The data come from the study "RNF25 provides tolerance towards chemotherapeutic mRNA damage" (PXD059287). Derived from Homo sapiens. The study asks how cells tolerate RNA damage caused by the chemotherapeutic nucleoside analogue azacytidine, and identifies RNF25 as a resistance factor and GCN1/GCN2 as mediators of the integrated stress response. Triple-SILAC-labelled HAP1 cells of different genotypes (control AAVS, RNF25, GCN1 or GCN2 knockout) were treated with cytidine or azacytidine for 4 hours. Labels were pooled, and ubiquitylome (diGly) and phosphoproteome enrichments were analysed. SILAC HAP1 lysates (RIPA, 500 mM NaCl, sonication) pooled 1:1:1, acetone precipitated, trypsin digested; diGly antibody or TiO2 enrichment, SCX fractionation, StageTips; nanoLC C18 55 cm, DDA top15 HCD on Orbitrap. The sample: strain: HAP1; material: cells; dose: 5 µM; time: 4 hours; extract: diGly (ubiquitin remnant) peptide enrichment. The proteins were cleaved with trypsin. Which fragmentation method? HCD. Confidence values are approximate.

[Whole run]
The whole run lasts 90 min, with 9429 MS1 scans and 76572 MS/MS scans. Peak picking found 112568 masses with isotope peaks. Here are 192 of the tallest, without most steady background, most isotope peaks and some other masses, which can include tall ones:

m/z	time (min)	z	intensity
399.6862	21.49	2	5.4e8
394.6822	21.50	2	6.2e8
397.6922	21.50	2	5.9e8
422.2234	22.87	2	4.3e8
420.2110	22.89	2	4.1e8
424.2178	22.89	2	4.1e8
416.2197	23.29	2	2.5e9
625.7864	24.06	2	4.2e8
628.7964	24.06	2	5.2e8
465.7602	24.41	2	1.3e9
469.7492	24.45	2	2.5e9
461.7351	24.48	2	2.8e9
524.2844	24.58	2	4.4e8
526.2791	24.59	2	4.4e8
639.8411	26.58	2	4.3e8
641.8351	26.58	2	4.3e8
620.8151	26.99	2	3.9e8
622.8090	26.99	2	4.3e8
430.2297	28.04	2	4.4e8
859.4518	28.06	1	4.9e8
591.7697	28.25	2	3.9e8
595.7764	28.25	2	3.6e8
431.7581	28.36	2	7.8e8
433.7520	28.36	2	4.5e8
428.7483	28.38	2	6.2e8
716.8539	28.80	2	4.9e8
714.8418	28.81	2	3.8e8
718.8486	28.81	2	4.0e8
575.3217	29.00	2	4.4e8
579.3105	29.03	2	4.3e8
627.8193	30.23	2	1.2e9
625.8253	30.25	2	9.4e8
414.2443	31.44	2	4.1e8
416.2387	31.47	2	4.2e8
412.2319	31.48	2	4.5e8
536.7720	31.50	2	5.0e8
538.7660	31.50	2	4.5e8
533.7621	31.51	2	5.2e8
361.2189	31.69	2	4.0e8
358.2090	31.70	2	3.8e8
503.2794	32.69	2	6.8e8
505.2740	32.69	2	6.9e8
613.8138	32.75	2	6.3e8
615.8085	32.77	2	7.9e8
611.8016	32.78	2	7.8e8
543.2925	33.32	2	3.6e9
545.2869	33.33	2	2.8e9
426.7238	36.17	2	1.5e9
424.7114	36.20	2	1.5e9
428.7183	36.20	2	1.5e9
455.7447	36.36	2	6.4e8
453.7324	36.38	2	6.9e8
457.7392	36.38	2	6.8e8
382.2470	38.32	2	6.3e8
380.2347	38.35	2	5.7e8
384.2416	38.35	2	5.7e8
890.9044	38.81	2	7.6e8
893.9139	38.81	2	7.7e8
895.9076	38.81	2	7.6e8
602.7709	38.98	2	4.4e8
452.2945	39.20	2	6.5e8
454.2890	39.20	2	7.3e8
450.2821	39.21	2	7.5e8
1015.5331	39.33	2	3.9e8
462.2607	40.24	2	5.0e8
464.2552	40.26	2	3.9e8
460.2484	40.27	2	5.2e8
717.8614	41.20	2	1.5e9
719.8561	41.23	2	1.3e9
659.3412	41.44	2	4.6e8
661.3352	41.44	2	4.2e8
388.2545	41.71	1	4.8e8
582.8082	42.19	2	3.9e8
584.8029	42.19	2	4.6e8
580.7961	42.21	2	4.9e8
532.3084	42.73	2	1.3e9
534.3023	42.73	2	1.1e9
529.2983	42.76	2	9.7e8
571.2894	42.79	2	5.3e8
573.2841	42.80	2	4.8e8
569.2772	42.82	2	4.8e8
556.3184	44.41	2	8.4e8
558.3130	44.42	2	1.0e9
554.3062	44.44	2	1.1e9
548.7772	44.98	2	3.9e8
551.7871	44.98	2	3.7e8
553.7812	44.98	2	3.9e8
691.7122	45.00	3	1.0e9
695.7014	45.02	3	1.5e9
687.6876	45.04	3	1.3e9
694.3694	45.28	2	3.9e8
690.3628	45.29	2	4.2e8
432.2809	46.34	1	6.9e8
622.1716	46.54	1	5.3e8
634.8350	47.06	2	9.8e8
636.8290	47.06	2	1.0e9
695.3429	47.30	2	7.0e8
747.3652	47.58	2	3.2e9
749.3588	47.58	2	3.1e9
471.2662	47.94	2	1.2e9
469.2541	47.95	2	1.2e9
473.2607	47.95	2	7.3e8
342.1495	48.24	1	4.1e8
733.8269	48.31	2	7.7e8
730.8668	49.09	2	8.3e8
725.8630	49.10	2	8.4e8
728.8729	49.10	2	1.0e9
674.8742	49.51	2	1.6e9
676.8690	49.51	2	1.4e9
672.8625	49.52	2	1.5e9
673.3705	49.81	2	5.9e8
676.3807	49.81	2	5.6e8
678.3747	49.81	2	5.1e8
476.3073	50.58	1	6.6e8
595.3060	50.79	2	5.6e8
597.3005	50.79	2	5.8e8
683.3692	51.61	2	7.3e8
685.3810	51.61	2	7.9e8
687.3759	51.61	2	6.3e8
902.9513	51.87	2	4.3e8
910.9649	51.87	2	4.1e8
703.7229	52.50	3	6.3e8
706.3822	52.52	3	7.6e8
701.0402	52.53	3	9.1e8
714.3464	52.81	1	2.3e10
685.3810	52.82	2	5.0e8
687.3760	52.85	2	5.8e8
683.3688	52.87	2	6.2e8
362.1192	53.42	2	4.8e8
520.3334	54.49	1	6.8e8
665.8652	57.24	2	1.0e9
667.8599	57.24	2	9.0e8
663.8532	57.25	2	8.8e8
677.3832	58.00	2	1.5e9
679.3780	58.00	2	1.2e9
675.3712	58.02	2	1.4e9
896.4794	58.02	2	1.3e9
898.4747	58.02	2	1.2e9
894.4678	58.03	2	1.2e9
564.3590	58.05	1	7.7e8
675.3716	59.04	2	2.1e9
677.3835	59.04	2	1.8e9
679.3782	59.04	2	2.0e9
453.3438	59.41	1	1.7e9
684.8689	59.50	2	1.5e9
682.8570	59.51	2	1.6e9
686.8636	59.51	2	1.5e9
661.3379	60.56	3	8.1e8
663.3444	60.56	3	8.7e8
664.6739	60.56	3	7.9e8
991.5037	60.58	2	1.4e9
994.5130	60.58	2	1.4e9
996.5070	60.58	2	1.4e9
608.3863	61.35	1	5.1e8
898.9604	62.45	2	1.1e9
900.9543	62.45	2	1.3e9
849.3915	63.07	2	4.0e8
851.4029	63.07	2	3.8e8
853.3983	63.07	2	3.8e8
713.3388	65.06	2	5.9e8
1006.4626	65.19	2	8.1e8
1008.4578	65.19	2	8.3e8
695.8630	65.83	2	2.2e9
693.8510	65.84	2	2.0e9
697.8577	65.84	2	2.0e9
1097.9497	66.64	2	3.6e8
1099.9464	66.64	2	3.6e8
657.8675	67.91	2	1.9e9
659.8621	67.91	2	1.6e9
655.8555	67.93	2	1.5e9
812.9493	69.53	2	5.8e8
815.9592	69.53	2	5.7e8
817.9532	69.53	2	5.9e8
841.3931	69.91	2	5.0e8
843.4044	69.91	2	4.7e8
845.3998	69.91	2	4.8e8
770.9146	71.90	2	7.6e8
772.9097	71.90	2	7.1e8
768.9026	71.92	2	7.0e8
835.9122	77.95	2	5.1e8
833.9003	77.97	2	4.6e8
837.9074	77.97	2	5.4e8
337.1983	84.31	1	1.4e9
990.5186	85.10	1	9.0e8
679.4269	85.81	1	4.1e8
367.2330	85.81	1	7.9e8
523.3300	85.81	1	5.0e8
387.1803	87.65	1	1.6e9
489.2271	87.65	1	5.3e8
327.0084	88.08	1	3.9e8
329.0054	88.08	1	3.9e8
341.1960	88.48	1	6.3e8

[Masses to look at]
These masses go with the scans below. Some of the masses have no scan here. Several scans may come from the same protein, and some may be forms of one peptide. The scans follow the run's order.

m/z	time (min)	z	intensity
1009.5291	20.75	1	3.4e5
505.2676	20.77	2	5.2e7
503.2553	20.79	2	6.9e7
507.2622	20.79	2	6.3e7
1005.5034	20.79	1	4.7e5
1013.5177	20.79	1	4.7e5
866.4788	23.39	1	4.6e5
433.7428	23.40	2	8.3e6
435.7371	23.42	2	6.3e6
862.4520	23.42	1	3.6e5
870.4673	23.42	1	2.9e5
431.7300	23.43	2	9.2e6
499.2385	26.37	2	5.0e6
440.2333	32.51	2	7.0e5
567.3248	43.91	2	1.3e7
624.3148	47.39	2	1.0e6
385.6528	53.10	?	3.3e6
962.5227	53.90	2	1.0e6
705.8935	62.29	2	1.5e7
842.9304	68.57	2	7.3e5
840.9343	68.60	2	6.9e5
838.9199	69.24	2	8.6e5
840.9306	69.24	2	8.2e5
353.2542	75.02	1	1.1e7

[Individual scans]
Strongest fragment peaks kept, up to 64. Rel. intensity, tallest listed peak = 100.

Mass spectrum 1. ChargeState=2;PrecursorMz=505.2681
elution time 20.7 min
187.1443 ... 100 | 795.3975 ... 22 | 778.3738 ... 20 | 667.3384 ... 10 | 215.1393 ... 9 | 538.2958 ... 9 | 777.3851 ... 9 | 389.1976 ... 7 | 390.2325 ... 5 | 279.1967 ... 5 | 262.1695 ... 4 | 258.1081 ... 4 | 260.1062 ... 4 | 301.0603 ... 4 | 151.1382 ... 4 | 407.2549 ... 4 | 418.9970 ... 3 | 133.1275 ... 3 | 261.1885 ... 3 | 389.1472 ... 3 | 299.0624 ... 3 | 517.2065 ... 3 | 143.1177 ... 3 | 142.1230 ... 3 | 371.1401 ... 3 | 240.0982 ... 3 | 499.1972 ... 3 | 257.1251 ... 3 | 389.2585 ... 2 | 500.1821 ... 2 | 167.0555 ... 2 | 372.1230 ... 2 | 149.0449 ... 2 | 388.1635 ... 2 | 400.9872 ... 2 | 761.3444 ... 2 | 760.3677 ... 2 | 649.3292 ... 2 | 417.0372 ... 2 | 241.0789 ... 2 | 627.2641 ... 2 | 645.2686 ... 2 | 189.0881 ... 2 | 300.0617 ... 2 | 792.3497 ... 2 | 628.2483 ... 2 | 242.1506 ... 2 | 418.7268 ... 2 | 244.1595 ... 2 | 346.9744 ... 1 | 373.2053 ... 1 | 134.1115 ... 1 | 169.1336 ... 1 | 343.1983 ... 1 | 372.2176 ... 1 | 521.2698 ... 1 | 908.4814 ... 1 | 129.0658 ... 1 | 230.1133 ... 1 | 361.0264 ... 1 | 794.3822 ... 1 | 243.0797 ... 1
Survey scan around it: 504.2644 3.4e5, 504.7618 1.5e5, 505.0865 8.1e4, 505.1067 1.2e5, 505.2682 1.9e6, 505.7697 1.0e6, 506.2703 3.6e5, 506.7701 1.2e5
Proposed sequence: TIQEMQQK[Label:2H(4)], 99%
Peaks accounted for: a2 = 187.1443; y6 = 795.3975; y6-NH3 = 778.3738; y5 = 667.3384; b2 = 215.1393; y4 = 538.2958; y6-H2O = 777.3851; y6-H2O²⁺ = 389.1976; y3-NH3 = 390.2325; y2 = 279.1967; y2-NH3 = 262.1695; int. QE = 258.1081; int. MQ = 260.1062; y1 = 151.1382; y3 = 407.2549; y1-H2O = 133.1275; y2-H2O = 261.1885; int. QEM = 389.1472; int. QEMQ = 517.2065; int. QEM-H2O = 371.1401; int. QE-H2O = 240.0982; int. QQ = 257.1251; int. MQQ = 388.1635; y5-H2O = 649.3292; int. IQ = 242.1506; y1-NH3 = 134.1115; b3 = 343.1983; y4-NH3 = 521.2698; y7 = 908.4814; int. QE-CO = 230.1133

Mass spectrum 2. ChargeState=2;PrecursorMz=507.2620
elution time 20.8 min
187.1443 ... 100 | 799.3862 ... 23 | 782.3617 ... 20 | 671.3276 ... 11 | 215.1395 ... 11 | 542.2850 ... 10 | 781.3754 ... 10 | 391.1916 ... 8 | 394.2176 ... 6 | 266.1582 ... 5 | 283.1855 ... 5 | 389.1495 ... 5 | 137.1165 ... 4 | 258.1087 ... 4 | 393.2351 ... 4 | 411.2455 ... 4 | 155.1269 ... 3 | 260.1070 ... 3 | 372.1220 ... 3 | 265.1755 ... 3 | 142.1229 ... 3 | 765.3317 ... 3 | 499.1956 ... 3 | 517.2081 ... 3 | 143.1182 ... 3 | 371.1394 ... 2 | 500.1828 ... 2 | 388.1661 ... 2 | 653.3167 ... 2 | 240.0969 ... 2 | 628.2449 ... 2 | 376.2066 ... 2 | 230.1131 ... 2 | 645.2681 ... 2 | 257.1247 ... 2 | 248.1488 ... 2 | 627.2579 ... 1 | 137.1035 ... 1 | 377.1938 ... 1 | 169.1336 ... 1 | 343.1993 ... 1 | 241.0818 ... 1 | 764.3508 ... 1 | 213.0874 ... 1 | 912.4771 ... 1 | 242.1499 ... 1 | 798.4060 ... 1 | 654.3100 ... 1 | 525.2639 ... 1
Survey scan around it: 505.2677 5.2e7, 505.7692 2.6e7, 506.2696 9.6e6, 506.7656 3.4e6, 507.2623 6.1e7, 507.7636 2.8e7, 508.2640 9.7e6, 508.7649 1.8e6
Relative to scan 1, this peptide measures about 3.99 Da heavier. Shared peaks include that scan's b2 and b3. Shifted by that mass: that scan's y1 to 155.1269, y2 to 283.1855, y3 to 411.2455, y4 to 542.2850, y5 to 671.3276.
Proposed sequence: TIQEMQQK[Label:13C(6)15N(2)], 99%
Peaks accounted for: a2 = 187.1443; y6 = 799.3862; y6-NH3 = 782.3617; y5 = 671.3276; b2 = 215.1395; y4 = 542.2850; y6-H2O = 781.3754; y6-H2O²⁺ = 391.1916; y3-NH3 = 394.2176; y2-NH3 = 266.1582; y2 = 283.1855; int. QEM = 389.1495; y1-H2O = 137.1165; int. QE = 258.1087; y3-H2O = 393.2351; y3 = 411.2455; y1 = 155.1269; int. MQ = 260.1070; y2-H2O = 265.1755; int. QEMQ = 517.2081; int. QEM-H2O = 371.1394; int. MQQ = 388.1661; y5-H2O = 653.3167; int. QE-H2O = 240.0969; int. QE-CO = 230.1131; int. QQ = 257.1247; b3 = 343.1993; y7 = 912.4771; int. IQ = 242.1499; y4-NH3 = 525.2639

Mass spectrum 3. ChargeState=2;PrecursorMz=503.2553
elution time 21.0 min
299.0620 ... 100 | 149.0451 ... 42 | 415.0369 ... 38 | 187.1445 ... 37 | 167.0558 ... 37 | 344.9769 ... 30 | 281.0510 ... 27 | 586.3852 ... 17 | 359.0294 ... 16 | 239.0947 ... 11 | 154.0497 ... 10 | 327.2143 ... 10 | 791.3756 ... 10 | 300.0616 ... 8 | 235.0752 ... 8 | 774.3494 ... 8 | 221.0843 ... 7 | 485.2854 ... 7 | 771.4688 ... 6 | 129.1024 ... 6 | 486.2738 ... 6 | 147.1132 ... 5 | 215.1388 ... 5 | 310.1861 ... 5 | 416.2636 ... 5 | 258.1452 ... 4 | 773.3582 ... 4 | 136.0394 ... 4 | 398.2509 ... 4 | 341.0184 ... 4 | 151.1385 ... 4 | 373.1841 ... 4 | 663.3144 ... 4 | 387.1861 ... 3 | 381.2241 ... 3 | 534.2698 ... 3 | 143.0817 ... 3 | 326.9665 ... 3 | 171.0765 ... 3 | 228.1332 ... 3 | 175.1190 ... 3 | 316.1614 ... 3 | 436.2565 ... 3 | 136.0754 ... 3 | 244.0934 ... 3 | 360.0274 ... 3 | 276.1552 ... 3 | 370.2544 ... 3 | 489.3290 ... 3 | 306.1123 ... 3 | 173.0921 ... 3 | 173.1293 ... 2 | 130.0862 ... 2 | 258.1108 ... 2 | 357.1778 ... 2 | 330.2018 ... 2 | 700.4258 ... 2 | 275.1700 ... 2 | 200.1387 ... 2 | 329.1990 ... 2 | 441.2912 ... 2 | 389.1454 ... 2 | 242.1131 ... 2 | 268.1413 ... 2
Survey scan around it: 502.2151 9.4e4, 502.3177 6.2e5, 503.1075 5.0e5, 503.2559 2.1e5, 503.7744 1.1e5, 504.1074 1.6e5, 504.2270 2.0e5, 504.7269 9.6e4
Relative to scan 1, this peptide measures about 4.03 Da lighter. Recurring here: scan 1's b2. Shifted by that mass: that scan's y1 to 147.1132, y2 to 275.1700, y4 to 534.2698, y5 to 663.3144, y6 to 791.3756.
Proposed sequence: TIQEMQQK, 98%
Peaks accounted for: a2 = 187.1445; y6 = 791.3756; y6-NH3 = 774.3494; y1-H2O = 129.1024; y1 = 147.1132; b2 = 215.1388; y2-NH3 = 258.1452; y6-H2O = 773.3582; y5 = 663.3144; y6-H2O²⁺ = 387.1861; y4 = 534.2698; y1-NH3 = 130.0862; y2 = 275.1700

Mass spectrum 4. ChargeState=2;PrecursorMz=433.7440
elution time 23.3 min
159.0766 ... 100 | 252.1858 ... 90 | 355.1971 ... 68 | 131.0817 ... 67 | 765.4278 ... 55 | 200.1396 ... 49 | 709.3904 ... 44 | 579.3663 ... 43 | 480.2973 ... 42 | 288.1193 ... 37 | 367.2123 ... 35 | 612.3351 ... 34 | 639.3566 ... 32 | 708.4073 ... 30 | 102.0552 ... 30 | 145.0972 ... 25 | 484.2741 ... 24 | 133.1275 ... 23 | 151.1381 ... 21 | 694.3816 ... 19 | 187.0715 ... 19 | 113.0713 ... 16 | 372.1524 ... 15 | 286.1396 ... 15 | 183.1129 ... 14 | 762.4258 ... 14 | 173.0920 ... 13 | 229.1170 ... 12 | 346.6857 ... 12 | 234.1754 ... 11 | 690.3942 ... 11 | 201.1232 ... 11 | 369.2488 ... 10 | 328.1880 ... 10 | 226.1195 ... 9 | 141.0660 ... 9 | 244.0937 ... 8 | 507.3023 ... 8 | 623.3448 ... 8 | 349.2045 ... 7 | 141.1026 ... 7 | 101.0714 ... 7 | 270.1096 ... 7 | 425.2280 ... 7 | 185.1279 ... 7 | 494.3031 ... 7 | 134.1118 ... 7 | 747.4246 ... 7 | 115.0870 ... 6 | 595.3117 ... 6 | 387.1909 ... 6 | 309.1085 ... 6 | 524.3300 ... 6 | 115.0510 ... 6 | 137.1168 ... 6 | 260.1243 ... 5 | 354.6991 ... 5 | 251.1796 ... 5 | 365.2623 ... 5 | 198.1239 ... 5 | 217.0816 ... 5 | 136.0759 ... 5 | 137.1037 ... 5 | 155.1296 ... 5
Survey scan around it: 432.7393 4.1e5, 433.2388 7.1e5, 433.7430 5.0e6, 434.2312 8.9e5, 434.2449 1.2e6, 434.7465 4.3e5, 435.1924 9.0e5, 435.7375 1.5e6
Proposed sequence: TGEVLDTK[Label:2H(4)], 99%
Peaks accounted for: b2 = 159.0766; y2 = 252.1858; a2 = 131.0817; y7 = 765.4278; y5 = 579.3663; y4 = 480.2973; b3 = 288.1193; y3 = 367.2123; y6 = 708.4073; immonium E = 102.0552; y1-H2O = 133.1275; y1 = 151.1381; int. GE = 187.0715; int. GEV = 286.1396; int. EV = 229.1170; y2-H2O = 234.1754; y6-H2O = 690.3942; int. EV-CO = 201.1232; int. VLD = 328.1880; b2-H2O = 141.0660; y3-H2O = 349.2045; b3-H2O = 270.1096; p-NH3²⁺ = 425.2280; y1-NH3 = 134.1118; y7-H2O = 747.4246; b4 = 387.1909; a3 = 260.1243; int. DT = 217.0816

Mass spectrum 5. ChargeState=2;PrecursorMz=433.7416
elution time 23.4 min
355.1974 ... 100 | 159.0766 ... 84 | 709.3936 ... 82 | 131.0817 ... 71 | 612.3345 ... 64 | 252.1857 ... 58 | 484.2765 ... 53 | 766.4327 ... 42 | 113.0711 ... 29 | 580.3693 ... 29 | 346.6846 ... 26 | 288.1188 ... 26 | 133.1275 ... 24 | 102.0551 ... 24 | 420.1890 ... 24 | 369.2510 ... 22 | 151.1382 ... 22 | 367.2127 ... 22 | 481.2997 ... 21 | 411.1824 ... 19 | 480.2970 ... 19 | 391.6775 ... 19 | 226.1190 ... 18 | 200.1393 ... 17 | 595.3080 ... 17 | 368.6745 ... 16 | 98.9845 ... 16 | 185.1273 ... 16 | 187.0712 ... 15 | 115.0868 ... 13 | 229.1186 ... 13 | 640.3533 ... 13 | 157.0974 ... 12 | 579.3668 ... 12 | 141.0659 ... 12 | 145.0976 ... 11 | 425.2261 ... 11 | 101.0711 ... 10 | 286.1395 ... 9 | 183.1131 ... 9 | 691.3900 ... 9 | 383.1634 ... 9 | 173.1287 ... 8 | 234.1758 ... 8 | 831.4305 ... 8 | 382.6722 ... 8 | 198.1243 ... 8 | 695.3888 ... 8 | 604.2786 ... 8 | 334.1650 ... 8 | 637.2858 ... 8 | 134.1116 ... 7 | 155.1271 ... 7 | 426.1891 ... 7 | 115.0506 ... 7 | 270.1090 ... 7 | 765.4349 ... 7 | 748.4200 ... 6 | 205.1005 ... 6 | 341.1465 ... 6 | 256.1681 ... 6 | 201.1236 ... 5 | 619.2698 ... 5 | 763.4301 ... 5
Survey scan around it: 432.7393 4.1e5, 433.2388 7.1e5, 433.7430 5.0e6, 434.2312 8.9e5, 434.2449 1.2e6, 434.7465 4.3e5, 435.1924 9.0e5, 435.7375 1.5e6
Same precursor as scan 4 and at about the same time. Shared peaks include scan 4's b2, b3, y1, y2, y3, y4, y5 and y7.
Proposed sequence: TGEVLDTK[Label:2H(4)], 99%
Peaks accounted for: b2 = 159.0766; a2 = 131.0817; y2 = 252.1857; b3 = 288.1188; y1-H2O = 133.1275; immonium E = 102.0551; y1 = 151.1382; y3 = 367.2127; y4 = 480.2970; y5 = 579.3668; b2-H2O = 141.0659; p-NH3²⁺ = 425.2261; int. GEV = 286.1395; y2-H2O = 234.1758; y1-NH3 = 134.1116; b3-H2O = 270.1090; y7 = 765.4349

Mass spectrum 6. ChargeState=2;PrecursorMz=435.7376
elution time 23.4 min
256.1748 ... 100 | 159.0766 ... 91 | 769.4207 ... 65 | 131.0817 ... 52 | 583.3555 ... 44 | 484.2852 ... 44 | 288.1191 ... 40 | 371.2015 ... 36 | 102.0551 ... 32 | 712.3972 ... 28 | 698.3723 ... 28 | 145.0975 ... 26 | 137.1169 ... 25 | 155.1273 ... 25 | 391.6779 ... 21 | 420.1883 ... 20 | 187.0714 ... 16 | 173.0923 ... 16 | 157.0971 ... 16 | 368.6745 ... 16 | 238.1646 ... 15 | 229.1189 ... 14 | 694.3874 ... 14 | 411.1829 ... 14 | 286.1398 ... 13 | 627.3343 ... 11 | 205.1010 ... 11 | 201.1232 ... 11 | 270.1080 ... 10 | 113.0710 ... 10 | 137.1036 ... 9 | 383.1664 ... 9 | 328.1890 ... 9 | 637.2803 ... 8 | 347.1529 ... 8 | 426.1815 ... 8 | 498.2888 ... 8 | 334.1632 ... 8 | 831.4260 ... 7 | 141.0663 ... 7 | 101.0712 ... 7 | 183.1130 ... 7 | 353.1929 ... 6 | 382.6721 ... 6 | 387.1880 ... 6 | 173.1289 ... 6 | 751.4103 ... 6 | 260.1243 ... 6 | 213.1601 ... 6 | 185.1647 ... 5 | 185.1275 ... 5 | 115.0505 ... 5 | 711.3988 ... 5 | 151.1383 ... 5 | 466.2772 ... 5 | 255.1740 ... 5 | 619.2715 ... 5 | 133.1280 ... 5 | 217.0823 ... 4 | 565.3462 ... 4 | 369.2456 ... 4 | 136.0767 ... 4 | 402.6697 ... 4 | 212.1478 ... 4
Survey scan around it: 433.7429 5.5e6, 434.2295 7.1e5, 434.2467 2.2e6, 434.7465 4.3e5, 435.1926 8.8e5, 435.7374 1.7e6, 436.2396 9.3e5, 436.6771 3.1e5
Relative to scan 4, the neutral mass is about 3.99 Da heavier. Shared peaks include scan 4's b2, b3 and b4. Shifted by that mass: scan 4's y1 to 155.1273, y2 to 256.1748, y3 to 371.2015, y4 to 484.2852, y5 to 583.3555.
Proposed sequence: TGEVLDTK[Label:13C(6)15N(2)], 99%
Peaks accounted for: y2 = 256.1748; b2 = 159.0766; y7 = 769.4207; a2 = 131.0817; y5 = 583.3555; y4 = 484.2852; b3 = 288.1191; y3 = 371.2015; immonium E = 102.0551; y6 = 712.3972; y1-H2O = 137.1169; y1 = 155.1273; int. GE = 187.0714; y2-H2O = 238.1646; int. EV = 229.1189; y6-H2O = 694.3874; int. GEV = 286.1398; int. EV-CO = 201.1232; b3-H2O = 270.1080; int. VLD = 328.1890; b2-H2O = 141.0663; y3-H2O = 353.1929; b4 = 387.1880; y7-H2O = 751.4103; a3 = 260.1243; int. VL = 213.1601; int. VL-CO = 185.1647; y4-H2O = 466.2772; int. DT = 217.0823; y5-H2O = 565.3462

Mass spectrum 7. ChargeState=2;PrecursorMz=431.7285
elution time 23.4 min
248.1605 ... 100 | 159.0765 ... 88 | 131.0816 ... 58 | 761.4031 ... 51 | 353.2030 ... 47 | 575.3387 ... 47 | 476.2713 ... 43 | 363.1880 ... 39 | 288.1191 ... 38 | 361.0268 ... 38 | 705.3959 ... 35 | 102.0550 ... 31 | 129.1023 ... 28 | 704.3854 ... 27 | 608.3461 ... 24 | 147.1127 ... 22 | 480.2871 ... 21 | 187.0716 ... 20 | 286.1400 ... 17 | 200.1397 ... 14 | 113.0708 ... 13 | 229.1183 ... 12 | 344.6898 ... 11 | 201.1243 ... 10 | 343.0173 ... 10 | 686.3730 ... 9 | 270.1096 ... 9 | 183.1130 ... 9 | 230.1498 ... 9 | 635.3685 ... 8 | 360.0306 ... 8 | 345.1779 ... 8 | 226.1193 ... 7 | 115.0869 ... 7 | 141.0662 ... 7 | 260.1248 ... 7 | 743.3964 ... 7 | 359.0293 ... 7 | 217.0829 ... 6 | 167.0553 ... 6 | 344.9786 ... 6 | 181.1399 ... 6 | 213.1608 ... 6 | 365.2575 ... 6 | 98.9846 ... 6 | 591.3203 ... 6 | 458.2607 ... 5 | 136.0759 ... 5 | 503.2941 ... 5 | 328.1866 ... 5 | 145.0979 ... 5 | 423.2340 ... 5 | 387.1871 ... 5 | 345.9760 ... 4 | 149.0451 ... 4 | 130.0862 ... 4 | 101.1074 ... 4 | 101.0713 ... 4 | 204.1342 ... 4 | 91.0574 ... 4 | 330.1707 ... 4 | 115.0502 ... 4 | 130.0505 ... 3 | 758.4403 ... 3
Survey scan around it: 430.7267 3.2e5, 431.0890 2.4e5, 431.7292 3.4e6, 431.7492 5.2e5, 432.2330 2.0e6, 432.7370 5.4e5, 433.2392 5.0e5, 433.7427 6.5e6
Relative to scan 5, the neutral mass is about 4.03 Da lighter. Recurring here: that scan's b2 and b3. Shifted by that mass: that scan's y1 to 147.1127, y2 to 248.1605, y3 to 363.1880, y4 to 476.2713, y5 to 575.3387.
Proposed sequence: TGEVLDTK, 99%
Peaks accounted for: y2 = 248.1605; b2 = 159.0765; a2 = 131.0816; y7 = 761.4031; y5 = 575.3387; y4 = 476.2713; y3 = 363.1880; b3 = 288.1191; immonium E = 102.0550; y1-H2O = 129.1023; y6 = 704.3854; y1 = 147.1127; int. GE = 187.0716; int. GEV = 286.1400; int. EV = 229.1183; int. EV-CO = 201.1243; y6-H2O = 686.3730; b3-H2O = 270.1096; y2-H2O = 230.1498; y3-H2O = 345.1779; b2-H2O = 141.0662; a3 = 260.1248; y7-H2O = 743.3964; int. DT = 217.0829; int. VL = 213.1608; y4-H2O = 458.2607; int. VLD = 328.1866; b4 = 387.1871; y1-NH3 = 130.0862; immonium K = 101.1074

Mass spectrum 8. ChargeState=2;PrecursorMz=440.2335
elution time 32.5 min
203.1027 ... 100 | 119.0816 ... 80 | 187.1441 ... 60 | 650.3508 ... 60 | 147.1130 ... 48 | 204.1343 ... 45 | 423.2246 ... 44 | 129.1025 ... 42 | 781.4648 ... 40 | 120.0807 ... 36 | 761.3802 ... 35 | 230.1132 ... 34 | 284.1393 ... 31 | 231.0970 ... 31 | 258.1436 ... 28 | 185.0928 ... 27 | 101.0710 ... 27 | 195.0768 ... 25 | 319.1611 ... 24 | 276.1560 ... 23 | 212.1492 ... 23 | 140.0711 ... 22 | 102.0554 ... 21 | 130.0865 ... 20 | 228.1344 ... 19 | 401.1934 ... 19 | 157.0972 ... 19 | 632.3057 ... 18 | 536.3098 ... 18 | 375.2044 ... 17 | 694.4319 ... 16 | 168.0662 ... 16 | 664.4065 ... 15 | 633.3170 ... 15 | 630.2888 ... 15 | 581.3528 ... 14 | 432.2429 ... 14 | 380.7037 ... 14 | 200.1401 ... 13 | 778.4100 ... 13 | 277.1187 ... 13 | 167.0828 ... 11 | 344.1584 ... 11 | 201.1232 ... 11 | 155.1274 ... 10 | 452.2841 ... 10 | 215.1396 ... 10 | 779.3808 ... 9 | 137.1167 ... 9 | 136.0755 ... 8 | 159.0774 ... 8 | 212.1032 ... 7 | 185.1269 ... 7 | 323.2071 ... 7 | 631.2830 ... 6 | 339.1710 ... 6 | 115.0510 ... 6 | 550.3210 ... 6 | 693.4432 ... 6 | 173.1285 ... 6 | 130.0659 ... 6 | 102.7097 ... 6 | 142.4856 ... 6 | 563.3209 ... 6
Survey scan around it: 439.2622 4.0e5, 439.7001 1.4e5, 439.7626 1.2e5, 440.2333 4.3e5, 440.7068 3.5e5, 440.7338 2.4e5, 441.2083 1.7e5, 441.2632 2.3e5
Proposed sequence: TQNLFEK, 99%
Peaks accounted for: y5 = 650.3508; y1 = 147.1130; y3 = 423.2246; y1-H2O = 129.1025; immonium F = 120.0807; y6-NH3 = 761.3802; b2 = 230.1132; y2-H2O = 258.1436; immonium Q = 101.0710; y2 = 276.1560; immonium E = 102.0554; y1-NH3 = 130.0865; y4 = 536.3098; int. NLF = 375.2044; y6-H2O²⁺ = 380.7037; y6 = 778.4100; b3 = 344.1584; b2-H2O = 212.1032

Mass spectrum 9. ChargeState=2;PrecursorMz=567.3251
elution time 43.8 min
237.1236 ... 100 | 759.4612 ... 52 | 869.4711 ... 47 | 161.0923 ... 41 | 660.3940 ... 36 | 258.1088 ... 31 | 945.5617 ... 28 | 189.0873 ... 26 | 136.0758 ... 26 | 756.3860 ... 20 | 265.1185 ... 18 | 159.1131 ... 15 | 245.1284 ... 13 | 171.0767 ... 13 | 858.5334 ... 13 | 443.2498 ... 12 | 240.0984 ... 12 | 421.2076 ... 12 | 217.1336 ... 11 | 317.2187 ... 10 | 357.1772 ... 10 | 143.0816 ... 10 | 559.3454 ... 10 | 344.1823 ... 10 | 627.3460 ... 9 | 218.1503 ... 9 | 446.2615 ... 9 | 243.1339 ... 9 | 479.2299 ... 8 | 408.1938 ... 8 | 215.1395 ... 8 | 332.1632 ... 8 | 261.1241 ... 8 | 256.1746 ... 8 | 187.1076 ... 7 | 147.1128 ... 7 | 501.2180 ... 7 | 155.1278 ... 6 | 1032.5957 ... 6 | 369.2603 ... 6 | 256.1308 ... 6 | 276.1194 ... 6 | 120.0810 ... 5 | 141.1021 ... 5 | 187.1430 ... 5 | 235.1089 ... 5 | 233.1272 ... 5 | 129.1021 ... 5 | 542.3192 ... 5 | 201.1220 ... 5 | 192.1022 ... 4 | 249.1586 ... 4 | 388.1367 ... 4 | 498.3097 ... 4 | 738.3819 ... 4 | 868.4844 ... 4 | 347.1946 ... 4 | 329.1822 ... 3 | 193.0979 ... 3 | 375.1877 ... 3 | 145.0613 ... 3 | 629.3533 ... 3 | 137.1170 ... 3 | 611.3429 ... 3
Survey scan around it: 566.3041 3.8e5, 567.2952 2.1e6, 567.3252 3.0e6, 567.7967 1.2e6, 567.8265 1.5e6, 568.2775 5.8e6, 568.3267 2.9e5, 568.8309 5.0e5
Proposed sequence: TSSVVTLEVAK, 99%
Peaks accounted for: y7 = 759.4612; a2 = 161.0923; y6 = 660.3940; b3-H2O = 258.1088; y9 = 945.5617; b2 = 189.0873; b2-H2O = 171.0767; y8 = 858.5334; int. VTLE = 443.2498; y3 = 317.2187; b4-H2O = 357.1772; y5 = 559.3454; int. TLE = 344.1823; y2 = 218.1503; y4 = 446.2615; y1 = 147.1128; y10 = 1032.5957; b3 = 276.1194; y1-H2O = 129.1021; y5-NH3 = 542.3192; y2-NH3 = 201.1220; a4 = 347.1946; b4 = 375.1877

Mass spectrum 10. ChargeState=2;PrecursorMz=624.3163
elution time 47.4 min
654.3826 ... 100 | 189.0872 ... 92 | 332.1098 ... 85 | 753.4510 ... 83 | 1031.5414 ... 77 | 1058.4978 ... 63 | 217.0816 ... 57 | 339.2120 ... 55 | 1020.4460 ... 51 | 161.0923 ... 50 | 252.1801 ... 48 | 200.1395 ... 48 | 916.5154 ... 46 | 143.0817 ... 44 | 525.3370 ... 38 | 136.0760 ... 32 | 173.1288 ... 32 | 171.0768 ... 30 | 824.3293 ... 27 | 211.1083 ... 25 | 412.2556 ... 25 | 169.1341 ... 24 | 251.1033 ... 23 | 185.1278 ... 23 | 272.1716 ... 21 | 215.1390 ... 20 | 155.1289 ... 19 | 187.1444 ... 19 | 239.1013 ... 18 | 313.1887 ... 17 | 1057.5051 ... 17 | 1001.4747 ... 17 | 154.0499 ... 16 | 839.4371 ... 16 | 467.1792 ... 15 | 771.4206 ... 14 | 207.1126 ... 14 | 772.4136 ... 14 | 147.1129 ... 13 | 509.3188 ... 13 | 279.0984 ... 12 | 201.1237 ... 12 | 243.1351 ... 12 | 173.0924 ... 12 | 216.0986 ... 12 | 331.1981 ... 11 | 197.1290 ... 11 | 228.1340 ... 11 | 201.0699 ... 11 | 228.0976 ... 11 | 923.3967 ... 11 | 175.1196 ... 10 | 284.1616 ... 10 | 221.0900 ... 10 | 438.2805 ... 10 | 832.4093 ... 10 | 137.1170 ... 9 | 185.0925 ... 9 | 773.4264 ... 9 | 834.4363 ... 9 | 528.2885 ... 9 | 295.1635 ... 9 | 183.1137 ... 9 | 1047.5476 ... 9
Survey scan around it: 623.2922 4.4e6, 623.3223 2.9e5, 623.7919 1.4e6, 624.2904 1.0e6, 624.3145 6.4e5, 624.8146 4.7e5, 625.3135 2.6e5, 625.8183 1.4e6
Proposed sequence: SEDYVELVQR[Label:13C(6)15N(4)], 90%
Peaks accounted for: y5 = 654.3826; a2 = 189.0872; b3 = 332.1098; y6 = 753.4510; y8 = 1031.5414; b2 = 217.0816; int. VQ-CO = 200.1395; y7 = 916.5154; y4 = 525.3370; immonium Y = 136.0760; y3 = 412.2556; int. DY-CO = 251.1033; y1 = 185.1278; int. EL-CO = 215.1390; y2 = 313.1887; int. DY = 279.0984; int. EL = 243.1351; int. VQ = 228.1340

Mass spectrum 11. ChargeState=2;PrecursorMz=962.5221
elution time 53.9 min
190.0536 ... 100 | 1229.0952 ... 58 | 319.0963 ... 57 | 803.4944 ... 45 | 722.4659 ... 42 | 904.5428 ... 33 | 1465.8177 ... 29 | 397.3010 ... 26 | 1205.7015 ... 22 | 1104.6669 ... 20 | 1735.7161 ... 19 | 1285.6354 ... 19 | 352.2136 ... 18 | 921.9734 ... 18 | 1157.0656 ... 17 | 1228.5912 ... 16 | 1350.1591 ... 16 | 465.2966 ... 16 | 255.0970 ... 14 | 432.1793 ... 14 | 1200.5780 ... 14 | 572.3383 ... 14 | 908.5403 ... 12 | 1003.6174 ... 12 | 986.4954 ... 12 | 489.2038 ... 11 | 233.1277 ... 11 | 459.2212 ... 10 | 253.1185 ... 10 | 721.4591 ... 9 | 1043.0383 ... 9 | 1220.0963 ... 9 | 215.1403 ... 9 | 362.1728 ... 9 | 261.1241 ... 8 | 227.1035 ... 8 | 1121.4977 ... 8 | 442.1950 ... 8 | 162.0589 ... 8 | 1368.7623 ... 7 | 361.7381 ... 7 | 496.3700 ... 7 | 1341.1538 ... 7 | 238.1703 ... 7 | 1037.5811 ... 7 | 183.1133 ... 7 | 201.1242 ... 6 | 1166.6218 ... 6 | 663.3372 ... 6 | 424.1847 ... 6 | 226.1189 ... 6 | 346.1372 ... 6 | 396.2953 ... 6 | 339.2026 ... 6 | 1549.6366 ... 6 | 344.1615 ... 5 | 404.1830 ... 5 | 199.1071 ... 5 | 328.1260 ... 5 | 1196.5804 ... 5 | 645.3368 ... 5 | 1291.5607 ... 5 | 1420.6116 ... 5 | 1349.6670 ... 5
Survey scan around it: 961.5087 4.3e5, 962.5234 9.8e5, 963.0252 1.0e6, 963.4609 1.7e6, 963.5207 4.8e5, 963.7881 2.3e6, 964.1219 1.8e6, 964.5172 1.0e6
Proposed sequence: LSGSNPYTTVTPQIINSK[Label:2H(4)], 99%
Peaks accounted for: y7 = 803.4944; y8 = 904.5428; y13 = 1465.8177; y11 = 1205.7015; y10 = 1104.6669; y3 = 352.2136; y4 = 465.2966; b12-H2O = 1200.5780; y9 = 1003.6174; b5 = 459.2212; int. PYT = 362.1728; b5-NH3 = 442.1950; y12 = 1368.7623; y2 = 238.1703; b2-H2O = 183.1133; b2 = 201.1242; int. PYTTVT = 663.3372; int. SGSN = 346.1372; int. PQI = 339.2026; int. PYT-H2O = 344.1615

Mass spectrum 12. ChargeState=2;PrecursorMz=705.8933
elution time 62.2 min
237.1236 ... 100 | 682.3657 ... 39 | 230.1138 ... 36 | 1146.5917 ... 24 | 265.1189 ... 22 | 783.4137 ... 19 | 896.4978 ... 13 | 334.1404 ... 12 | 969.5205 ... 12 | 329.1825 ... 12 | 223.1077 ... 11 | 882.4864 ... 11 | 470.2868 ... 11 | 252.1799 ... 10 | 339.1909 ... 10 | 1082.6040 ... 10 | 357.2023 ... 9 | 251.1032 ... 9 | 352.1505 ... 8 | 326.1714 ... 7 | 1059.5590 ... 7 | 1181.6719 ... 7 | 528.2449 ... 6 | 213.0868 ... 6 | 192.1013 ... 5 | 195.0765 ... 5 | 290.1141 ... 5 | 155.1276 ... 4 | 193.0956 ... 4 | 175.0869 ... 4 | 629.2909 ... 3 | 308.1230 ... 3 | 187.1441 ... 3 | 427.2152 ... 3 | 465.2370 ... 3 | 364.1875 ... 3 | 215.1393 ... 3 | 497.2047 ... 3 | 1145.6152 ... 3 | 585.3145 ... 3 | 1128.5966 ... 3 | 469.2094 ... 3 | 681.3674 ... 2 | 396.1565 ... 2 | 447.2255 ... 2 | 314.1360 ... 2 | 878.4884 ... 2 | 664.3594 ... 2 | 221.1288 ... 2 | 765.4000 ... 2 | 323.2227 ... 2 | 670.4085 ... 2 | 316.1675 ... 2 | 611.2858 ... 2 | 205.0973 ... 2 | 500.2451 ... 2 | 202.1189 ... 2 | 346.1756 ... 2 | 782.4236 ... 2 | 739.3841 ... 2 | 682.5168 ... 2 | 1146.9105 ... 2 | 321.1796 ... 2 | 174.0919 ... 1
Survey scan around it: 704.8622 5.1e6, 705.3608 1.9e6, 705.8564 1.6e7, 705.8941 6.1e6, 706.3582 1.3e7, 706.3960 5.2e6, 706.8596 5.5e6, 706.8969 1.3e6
Proposed sequence: TQVLSPDSLFTAK[Label:2H(4)], 99%
Peaks accounted for: b2 = 230.1138; y9 = 969.5205; b3 = 329.1825; y8 = 882.4864; y4 = 470.2868; y10 = 1082.6040; y11 = 1181.6719; b2-NH3 = 213.0868; y3 = 323.2227; y6 = 670.4085; a2 = 202.1189

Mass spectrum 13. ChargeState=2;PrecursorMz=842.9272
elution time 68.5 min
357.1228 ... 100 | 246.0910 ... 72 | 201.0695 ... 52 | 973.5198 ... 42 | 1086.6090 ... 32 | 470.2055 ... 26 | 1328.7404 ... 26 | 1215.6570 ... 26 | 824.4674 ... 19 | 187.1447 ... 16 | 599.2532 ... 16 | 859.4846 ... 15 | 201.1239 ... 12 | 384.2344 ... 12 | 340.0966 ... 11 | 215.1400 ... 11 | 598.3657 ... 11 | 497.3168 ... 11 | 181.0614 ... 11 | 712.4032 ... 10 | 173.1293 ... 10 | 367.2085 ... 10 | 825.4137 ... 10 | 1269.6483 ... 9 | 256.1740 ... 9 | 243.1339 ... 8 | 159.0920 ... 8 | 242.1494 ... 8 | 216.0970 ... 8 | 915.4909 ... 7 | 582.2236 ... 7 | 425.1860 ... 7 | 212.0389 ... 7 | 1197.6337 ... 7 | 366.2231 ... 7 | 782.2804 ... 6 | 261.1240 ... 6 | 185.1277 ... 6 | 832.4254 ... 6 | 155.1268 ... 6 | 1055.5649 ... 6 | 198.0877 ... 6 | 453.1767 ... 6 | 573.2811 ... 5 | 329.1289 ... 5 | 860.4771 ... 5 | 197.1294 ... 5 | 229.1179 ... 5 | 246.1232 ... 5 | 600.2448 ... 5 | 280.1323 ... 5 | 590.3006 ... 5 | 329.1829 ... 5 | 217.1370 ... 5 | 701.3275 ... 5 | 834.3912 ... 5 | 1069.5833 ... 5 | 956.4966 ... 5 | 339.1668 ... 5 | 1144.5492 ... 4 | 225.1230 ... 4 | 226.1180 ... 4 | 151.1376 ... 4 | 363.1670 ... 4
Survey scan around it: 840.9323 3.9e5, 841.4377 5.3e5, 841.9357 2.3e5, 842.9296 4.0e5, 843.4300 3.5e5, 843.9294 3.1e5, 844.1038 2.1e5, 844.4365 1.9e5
Proposed sequence: C[+125.0477]QLEINFNTLQTK[+8.0142], 90%
Peaks accounted for: b2 = 357.1228; a1 = 201.0695; y8 = 973.5198; y9 = 1086.6090; b3 = 470.2055; y11 = 1328.7404; y10 = 1215.6570; int. TL-CO = 187.1447; b4 = 599.2532; y7 = 859.4846; y3 = 384.2344; b2-NH3 = 340.0966; int. TL = 215.1400; y5 = 598.3657; y4 = 497.3168; y6 = 712.4032; y3-NH3 = 367.2085; y2 = 256.1740; int. LE = 243.1339; int. QL = 242.1494; int. NT = 216.0970; b4-NH3 = 582.2236; y10-H2O = 1197.6337; y3-H2O = 366.2231; y1 = 155.1268; int. NT-H2O = 198.0877; b3-NH3 = 453.1767; a2 = 329.1289; int. TL-H2O = 197.1294; int. NTL = 329.1829; y9-NH3 = 1069.5833; y8-NH3 = 956.4966; int. LE-H2O = 225.1230; int. FNT = 363.1670

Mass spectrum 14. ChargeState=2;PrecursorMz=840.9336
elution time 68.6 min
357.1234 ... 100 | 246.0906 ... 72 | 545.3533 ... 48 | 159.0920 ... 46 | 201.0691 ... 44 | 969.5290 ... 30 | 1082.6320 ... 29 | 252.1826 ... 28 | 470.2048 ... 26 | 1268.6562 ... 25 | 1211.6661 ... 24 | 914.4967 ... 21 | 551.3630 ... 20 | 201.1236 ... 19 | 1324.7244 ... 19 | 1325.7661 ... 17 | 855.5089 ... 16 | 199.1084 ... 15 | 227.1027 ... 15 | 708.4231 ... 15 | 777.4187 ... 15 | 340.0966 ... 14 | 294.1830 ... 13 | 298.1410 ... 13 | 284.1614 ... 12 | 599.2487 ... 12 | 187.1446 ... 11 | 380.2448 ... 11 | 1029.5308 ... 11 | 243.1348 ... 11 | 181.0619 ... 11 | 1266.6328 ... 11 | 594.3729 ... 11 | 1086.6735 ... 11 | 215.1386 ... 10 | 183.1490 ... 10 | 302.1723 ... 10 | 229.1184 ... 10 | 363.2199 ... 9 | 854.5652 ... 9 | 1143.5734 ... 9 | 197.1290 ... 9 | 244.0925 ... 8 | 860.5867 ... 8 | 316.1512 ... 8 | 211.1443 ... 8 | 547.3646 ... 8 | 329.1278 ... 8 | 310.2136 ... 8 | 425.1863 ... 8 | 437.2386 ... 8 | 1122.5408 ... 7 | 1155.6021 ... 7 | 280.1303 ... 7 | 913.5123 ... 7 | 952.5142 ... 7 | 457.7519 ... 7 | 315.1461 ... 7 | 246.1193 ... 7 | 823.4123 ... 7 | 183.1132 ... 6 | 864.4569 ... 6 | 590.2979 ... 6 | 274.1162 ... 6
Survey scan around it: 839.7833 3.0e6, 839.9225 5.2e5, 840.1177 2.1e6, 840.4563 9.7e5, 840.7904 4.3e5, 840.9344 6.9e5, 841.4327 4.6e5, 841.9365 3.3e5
Compared with scan 13, the neutral mass is about 3.99 Da lighter. The peaks in common include that scan's b2, b3 and b4. Moved by the same mass: scan 13's y2 to 252.1826, y3 to 380.2448, y5 to 594.3729, y6 to 708.4231, y8 to 969.5290.
Proposed sequence: C[+125.0477]QLEINFNTLQTK[+4.0251], 90%
Peaks accounted for: b2 = 357.1234; a1 = 201.0691; y8 = 969.5290; y9 = 1082.6320; y2 = 252.1826; b3 = 470.2048; y10 = 1211.6661; y11 = 1324.7244; y6 = 708.4231; b2-NH3 = 340.0966; b4 = 599.2487; y3 = 380.2448; y5 = 594.3729; y3-NH3 = 363.2199; a2 = 329.1278; y8-NH3 = 952.5142

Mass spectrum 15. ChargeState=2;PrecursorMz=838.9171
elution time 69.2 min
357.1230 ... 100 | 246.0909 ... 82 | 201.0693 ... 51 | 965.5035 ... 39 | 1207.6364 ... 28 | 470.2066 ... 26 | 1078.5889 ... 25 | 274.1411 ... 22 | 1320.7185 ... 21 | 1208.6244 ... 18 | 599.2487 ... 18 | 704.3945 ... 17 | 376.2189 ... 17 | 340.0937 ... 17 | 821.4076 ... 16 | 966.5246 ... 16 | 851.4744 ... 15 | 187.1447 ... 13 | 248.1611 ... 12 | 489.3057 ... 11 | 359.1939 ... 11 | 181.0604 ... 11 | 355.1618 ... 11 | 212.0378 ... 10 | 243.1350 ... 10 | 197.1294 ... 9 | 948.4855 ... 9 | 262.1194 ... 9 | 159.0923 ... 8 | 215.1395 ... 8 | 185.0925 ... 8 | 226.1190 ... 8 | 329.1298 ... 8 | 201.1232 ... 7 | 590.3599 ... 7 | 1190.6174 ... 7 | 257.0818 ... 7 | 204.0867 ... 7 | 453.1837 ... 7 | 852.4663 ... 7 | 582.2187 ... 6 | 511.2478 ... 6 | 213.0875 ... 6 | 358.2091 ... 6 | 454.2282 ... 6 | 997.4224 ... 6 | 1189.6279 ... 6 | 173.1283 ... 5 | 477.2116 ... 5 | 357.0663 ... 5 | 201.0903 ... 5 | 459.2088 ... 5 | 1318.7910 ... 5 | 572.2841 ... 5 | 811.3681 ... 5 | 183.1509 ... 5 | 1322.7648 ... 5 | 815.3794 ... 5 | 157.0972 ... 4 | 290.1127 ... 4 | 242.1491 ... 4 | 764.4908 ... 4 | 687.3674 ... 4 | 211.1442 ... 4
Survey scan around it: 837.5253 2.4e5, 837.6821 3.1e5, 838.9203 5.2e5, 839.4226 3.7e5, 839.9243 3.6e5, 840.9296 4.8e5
Compared with scan 14, this peptide measures about 4.03 Da lighter. Shared peaks include scan 14's b2, b3 and b4. Moved by the same mass: that scan's y3 to 376.2189, y6 to 704.3945, y8 to 965.5035, y9 to 1078.5889, y10 to 1207.6364.
Proposed sequence: C[+125.0477]QLEINFNTLQTK, 90%
Peaks accounted for: b2 = 357.1230; a1 = 201.0693; y8 = 965.5035; y10 = 1207.6364; b3 = 470.2066; y9 = 1078.5889; y11 = 1320.7185; b4 = 599.2487; y6 = 704.3945; y3 = 376.2189; b2-NH3 = 340.0937; int. TL-CO = 187.1447; y2 = 248.1611; y4 = 489.3057; y3-NH3 = 359.1939; int. LE = 243.1350; int. TL-H2O = 197.1294; y8-NH3 = 948.4855; int. NF = 262.1194; int. TL = 215.1395; a2 = 329.1298; y10-NH3 = 1190.6174; b3-NH3 = 453.1837; b4-NH3 = 582.2187; y3-H2O = 358.2091; y10-H2O = 1189.6279; int. NFNT = 477.2116; int. QL = 242.1491; y6-NH3 = 687.3674

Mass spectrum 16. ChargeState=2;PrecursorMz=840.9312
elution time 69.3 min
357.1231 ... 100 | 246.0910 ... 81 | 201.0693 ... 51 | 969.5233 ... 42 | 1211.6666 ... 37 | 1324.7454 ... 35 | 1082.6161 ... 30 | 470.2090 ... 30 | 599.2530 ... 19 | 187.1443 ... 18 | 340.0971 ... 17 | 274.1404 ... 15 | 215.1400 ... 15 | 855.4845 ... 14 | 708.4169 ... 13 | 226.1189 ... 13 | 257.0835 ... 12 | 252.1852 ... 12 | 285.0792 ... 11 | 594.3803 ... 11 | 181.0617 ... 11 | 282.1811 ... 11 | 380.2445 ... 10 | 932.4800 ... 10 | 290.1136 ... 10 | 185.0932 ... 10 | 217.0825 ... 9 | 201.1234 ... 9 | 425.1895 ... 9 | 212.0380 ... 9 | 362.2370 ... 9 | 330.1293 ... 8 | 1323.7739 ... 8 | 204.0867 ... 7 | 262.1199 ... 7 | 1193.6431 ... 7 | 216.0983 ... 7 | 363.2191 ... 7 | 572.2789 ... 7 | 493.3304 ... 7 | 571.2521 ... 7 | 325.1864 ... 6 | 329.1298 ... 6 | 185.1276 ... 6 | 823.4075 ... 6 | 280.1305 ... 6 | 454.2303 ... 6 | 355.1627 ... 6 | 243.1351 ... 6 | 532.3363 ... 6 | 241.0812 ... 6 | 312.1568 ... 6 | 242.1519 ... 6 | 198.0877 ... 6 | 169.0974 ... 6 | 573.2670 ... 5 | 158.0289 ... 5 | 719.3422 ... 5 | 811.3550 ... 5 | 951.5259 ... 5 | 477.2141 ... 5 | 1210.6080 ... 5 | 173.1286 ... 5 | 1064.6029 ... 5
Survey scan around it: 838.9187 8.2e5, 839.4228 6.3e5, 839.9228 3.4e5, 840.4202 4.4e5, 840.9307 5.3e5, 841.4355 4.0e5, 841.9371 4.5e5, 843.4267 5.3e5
Same precursor as scan 14. Shared peaks include scan 14's y2, y3, y5, y6, y8, y9, y10 and y11.
Proposed sequence: C[+125.0477]QLEINFNTLQTK[+4.0251], 90%
Peaks accounted for: b2 = 357.1231; a1 = 201.0693; y8 = 969.5233; y10 = 1211.6666; y11 = 1324.7454; y9 = 1082.6161; b3 = 470.2090; b4 = 599.2530; int. TL-CO = 187.1443; b2-NH3 = 340.0971; int. TL = 215.1400; y7 = 855.4845; y6 = 708.4169; y2 = 252.1852; y5 = 594.3803; y3 = 380.2445; y3-H2O = 362.2370; int. NF = 262.1199; y10-H2O = 1193.6431; int. NT = 216.0983; y3-NH3 = 363.2191; y4 = 493.3304; a4 = 571.2521; a2 = 329.1298; int. LE = 243.1351; int. QL = 242.1519; int. NT-H2O = 198.0877; y8-H2O = 951.5259; y9-H2O = 1064.6029

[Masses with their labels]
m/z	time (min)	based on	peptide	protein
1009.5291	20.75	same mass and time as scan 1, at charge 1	TIQEMQQK[Label:2H(4)]	ACTN4
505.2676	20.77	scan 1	TIQEMQQK[Label:2H(4)]	ACTN4
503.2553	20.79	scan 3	TIQEMQQK	ACTN4
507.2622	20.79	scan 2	TIQEMQQK[Label:13C(6)15N(2)]	ACTN4
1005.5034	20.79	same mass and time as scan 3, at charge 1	TIQEMQQK	ACTN4
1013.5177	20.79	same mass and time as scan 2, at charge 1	TIQEMQQK[Label:13C(6)15N(2)]	ACTN4
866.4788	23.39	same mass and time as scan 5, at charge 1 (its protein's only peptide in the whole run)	TGEVLDTK[Label:2H(4)]	FAM3C (rests on one peptide)
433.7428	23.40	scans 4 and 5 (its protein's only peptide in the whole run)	TGEVLDTK[Label:2H(4)]	FAM3C (rests on one peptide)
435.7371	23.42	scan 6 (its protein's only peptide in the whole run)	TGEVLDTK[Label:13C(6)15N(2)]	FAM3C (rests on one peptide)
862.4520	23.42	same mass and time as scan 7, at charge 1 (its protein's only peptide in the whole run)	TGEVLDTK	FAM3C (rests on one peptide)
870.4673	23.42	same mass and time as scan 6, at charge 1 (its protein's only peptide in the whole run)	TGEVLDTK[Label:13C(6)15N(2)]	FAM3C (rests on one peptide)
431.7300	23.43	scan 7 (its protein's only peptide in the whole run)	TGEVLDTK	FAM3C (rests on one peptide)
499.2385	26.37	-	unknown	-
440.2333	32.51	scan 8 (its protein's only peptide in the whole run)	TQNLFEK	DCP1B (rests on one peptide)
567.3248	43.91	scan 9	TSSVVTLEVAK	AFDN
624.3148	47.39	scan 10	SEDYVELVQR[Label:13C(6)15N(4)]	PLOD3
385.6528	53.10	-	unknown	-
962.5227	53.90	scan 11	LSGSNPYTTVTPQIINSK[Label:2H(4)]	ACTN4
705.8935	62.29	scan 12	TQVLSPDSLFTAK[Label:2H(4)]	AFDN
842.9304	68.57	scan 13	C[+125.0477]QLEINFNTLQTK[+8.0142]	ACTN4 (or a close relative)
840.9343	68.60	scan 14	C[+125.0477]QLEINFNTLQTK[+4.0251]	ACTN4 (or a close relative)
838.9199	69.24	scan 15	C[+125.0477]QLEINFNTLQTK	ACTN4 (or a close relative)
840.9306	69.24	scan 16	C[+125.0477]QLEINFNTLQTK[+4.0251]	ACTN4 (or a close relative)
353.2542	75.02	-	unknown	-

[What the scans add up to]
- Scans 1, 2, 3, 11, 13, 14, 15 and 16: 3 peptides of Alpha-actinin-4 (ACTN4, O43707). These scans cover residues 324-331, 351-363 and 605-622 of its 911 residues. 1 of the peptides could also come from a close relative.
- Scans 9 and 12: 2 peptides of Afadin (AFDN, P55196). These scans cover residues 1081-1091 and 1717-1729 of its 1824 residues.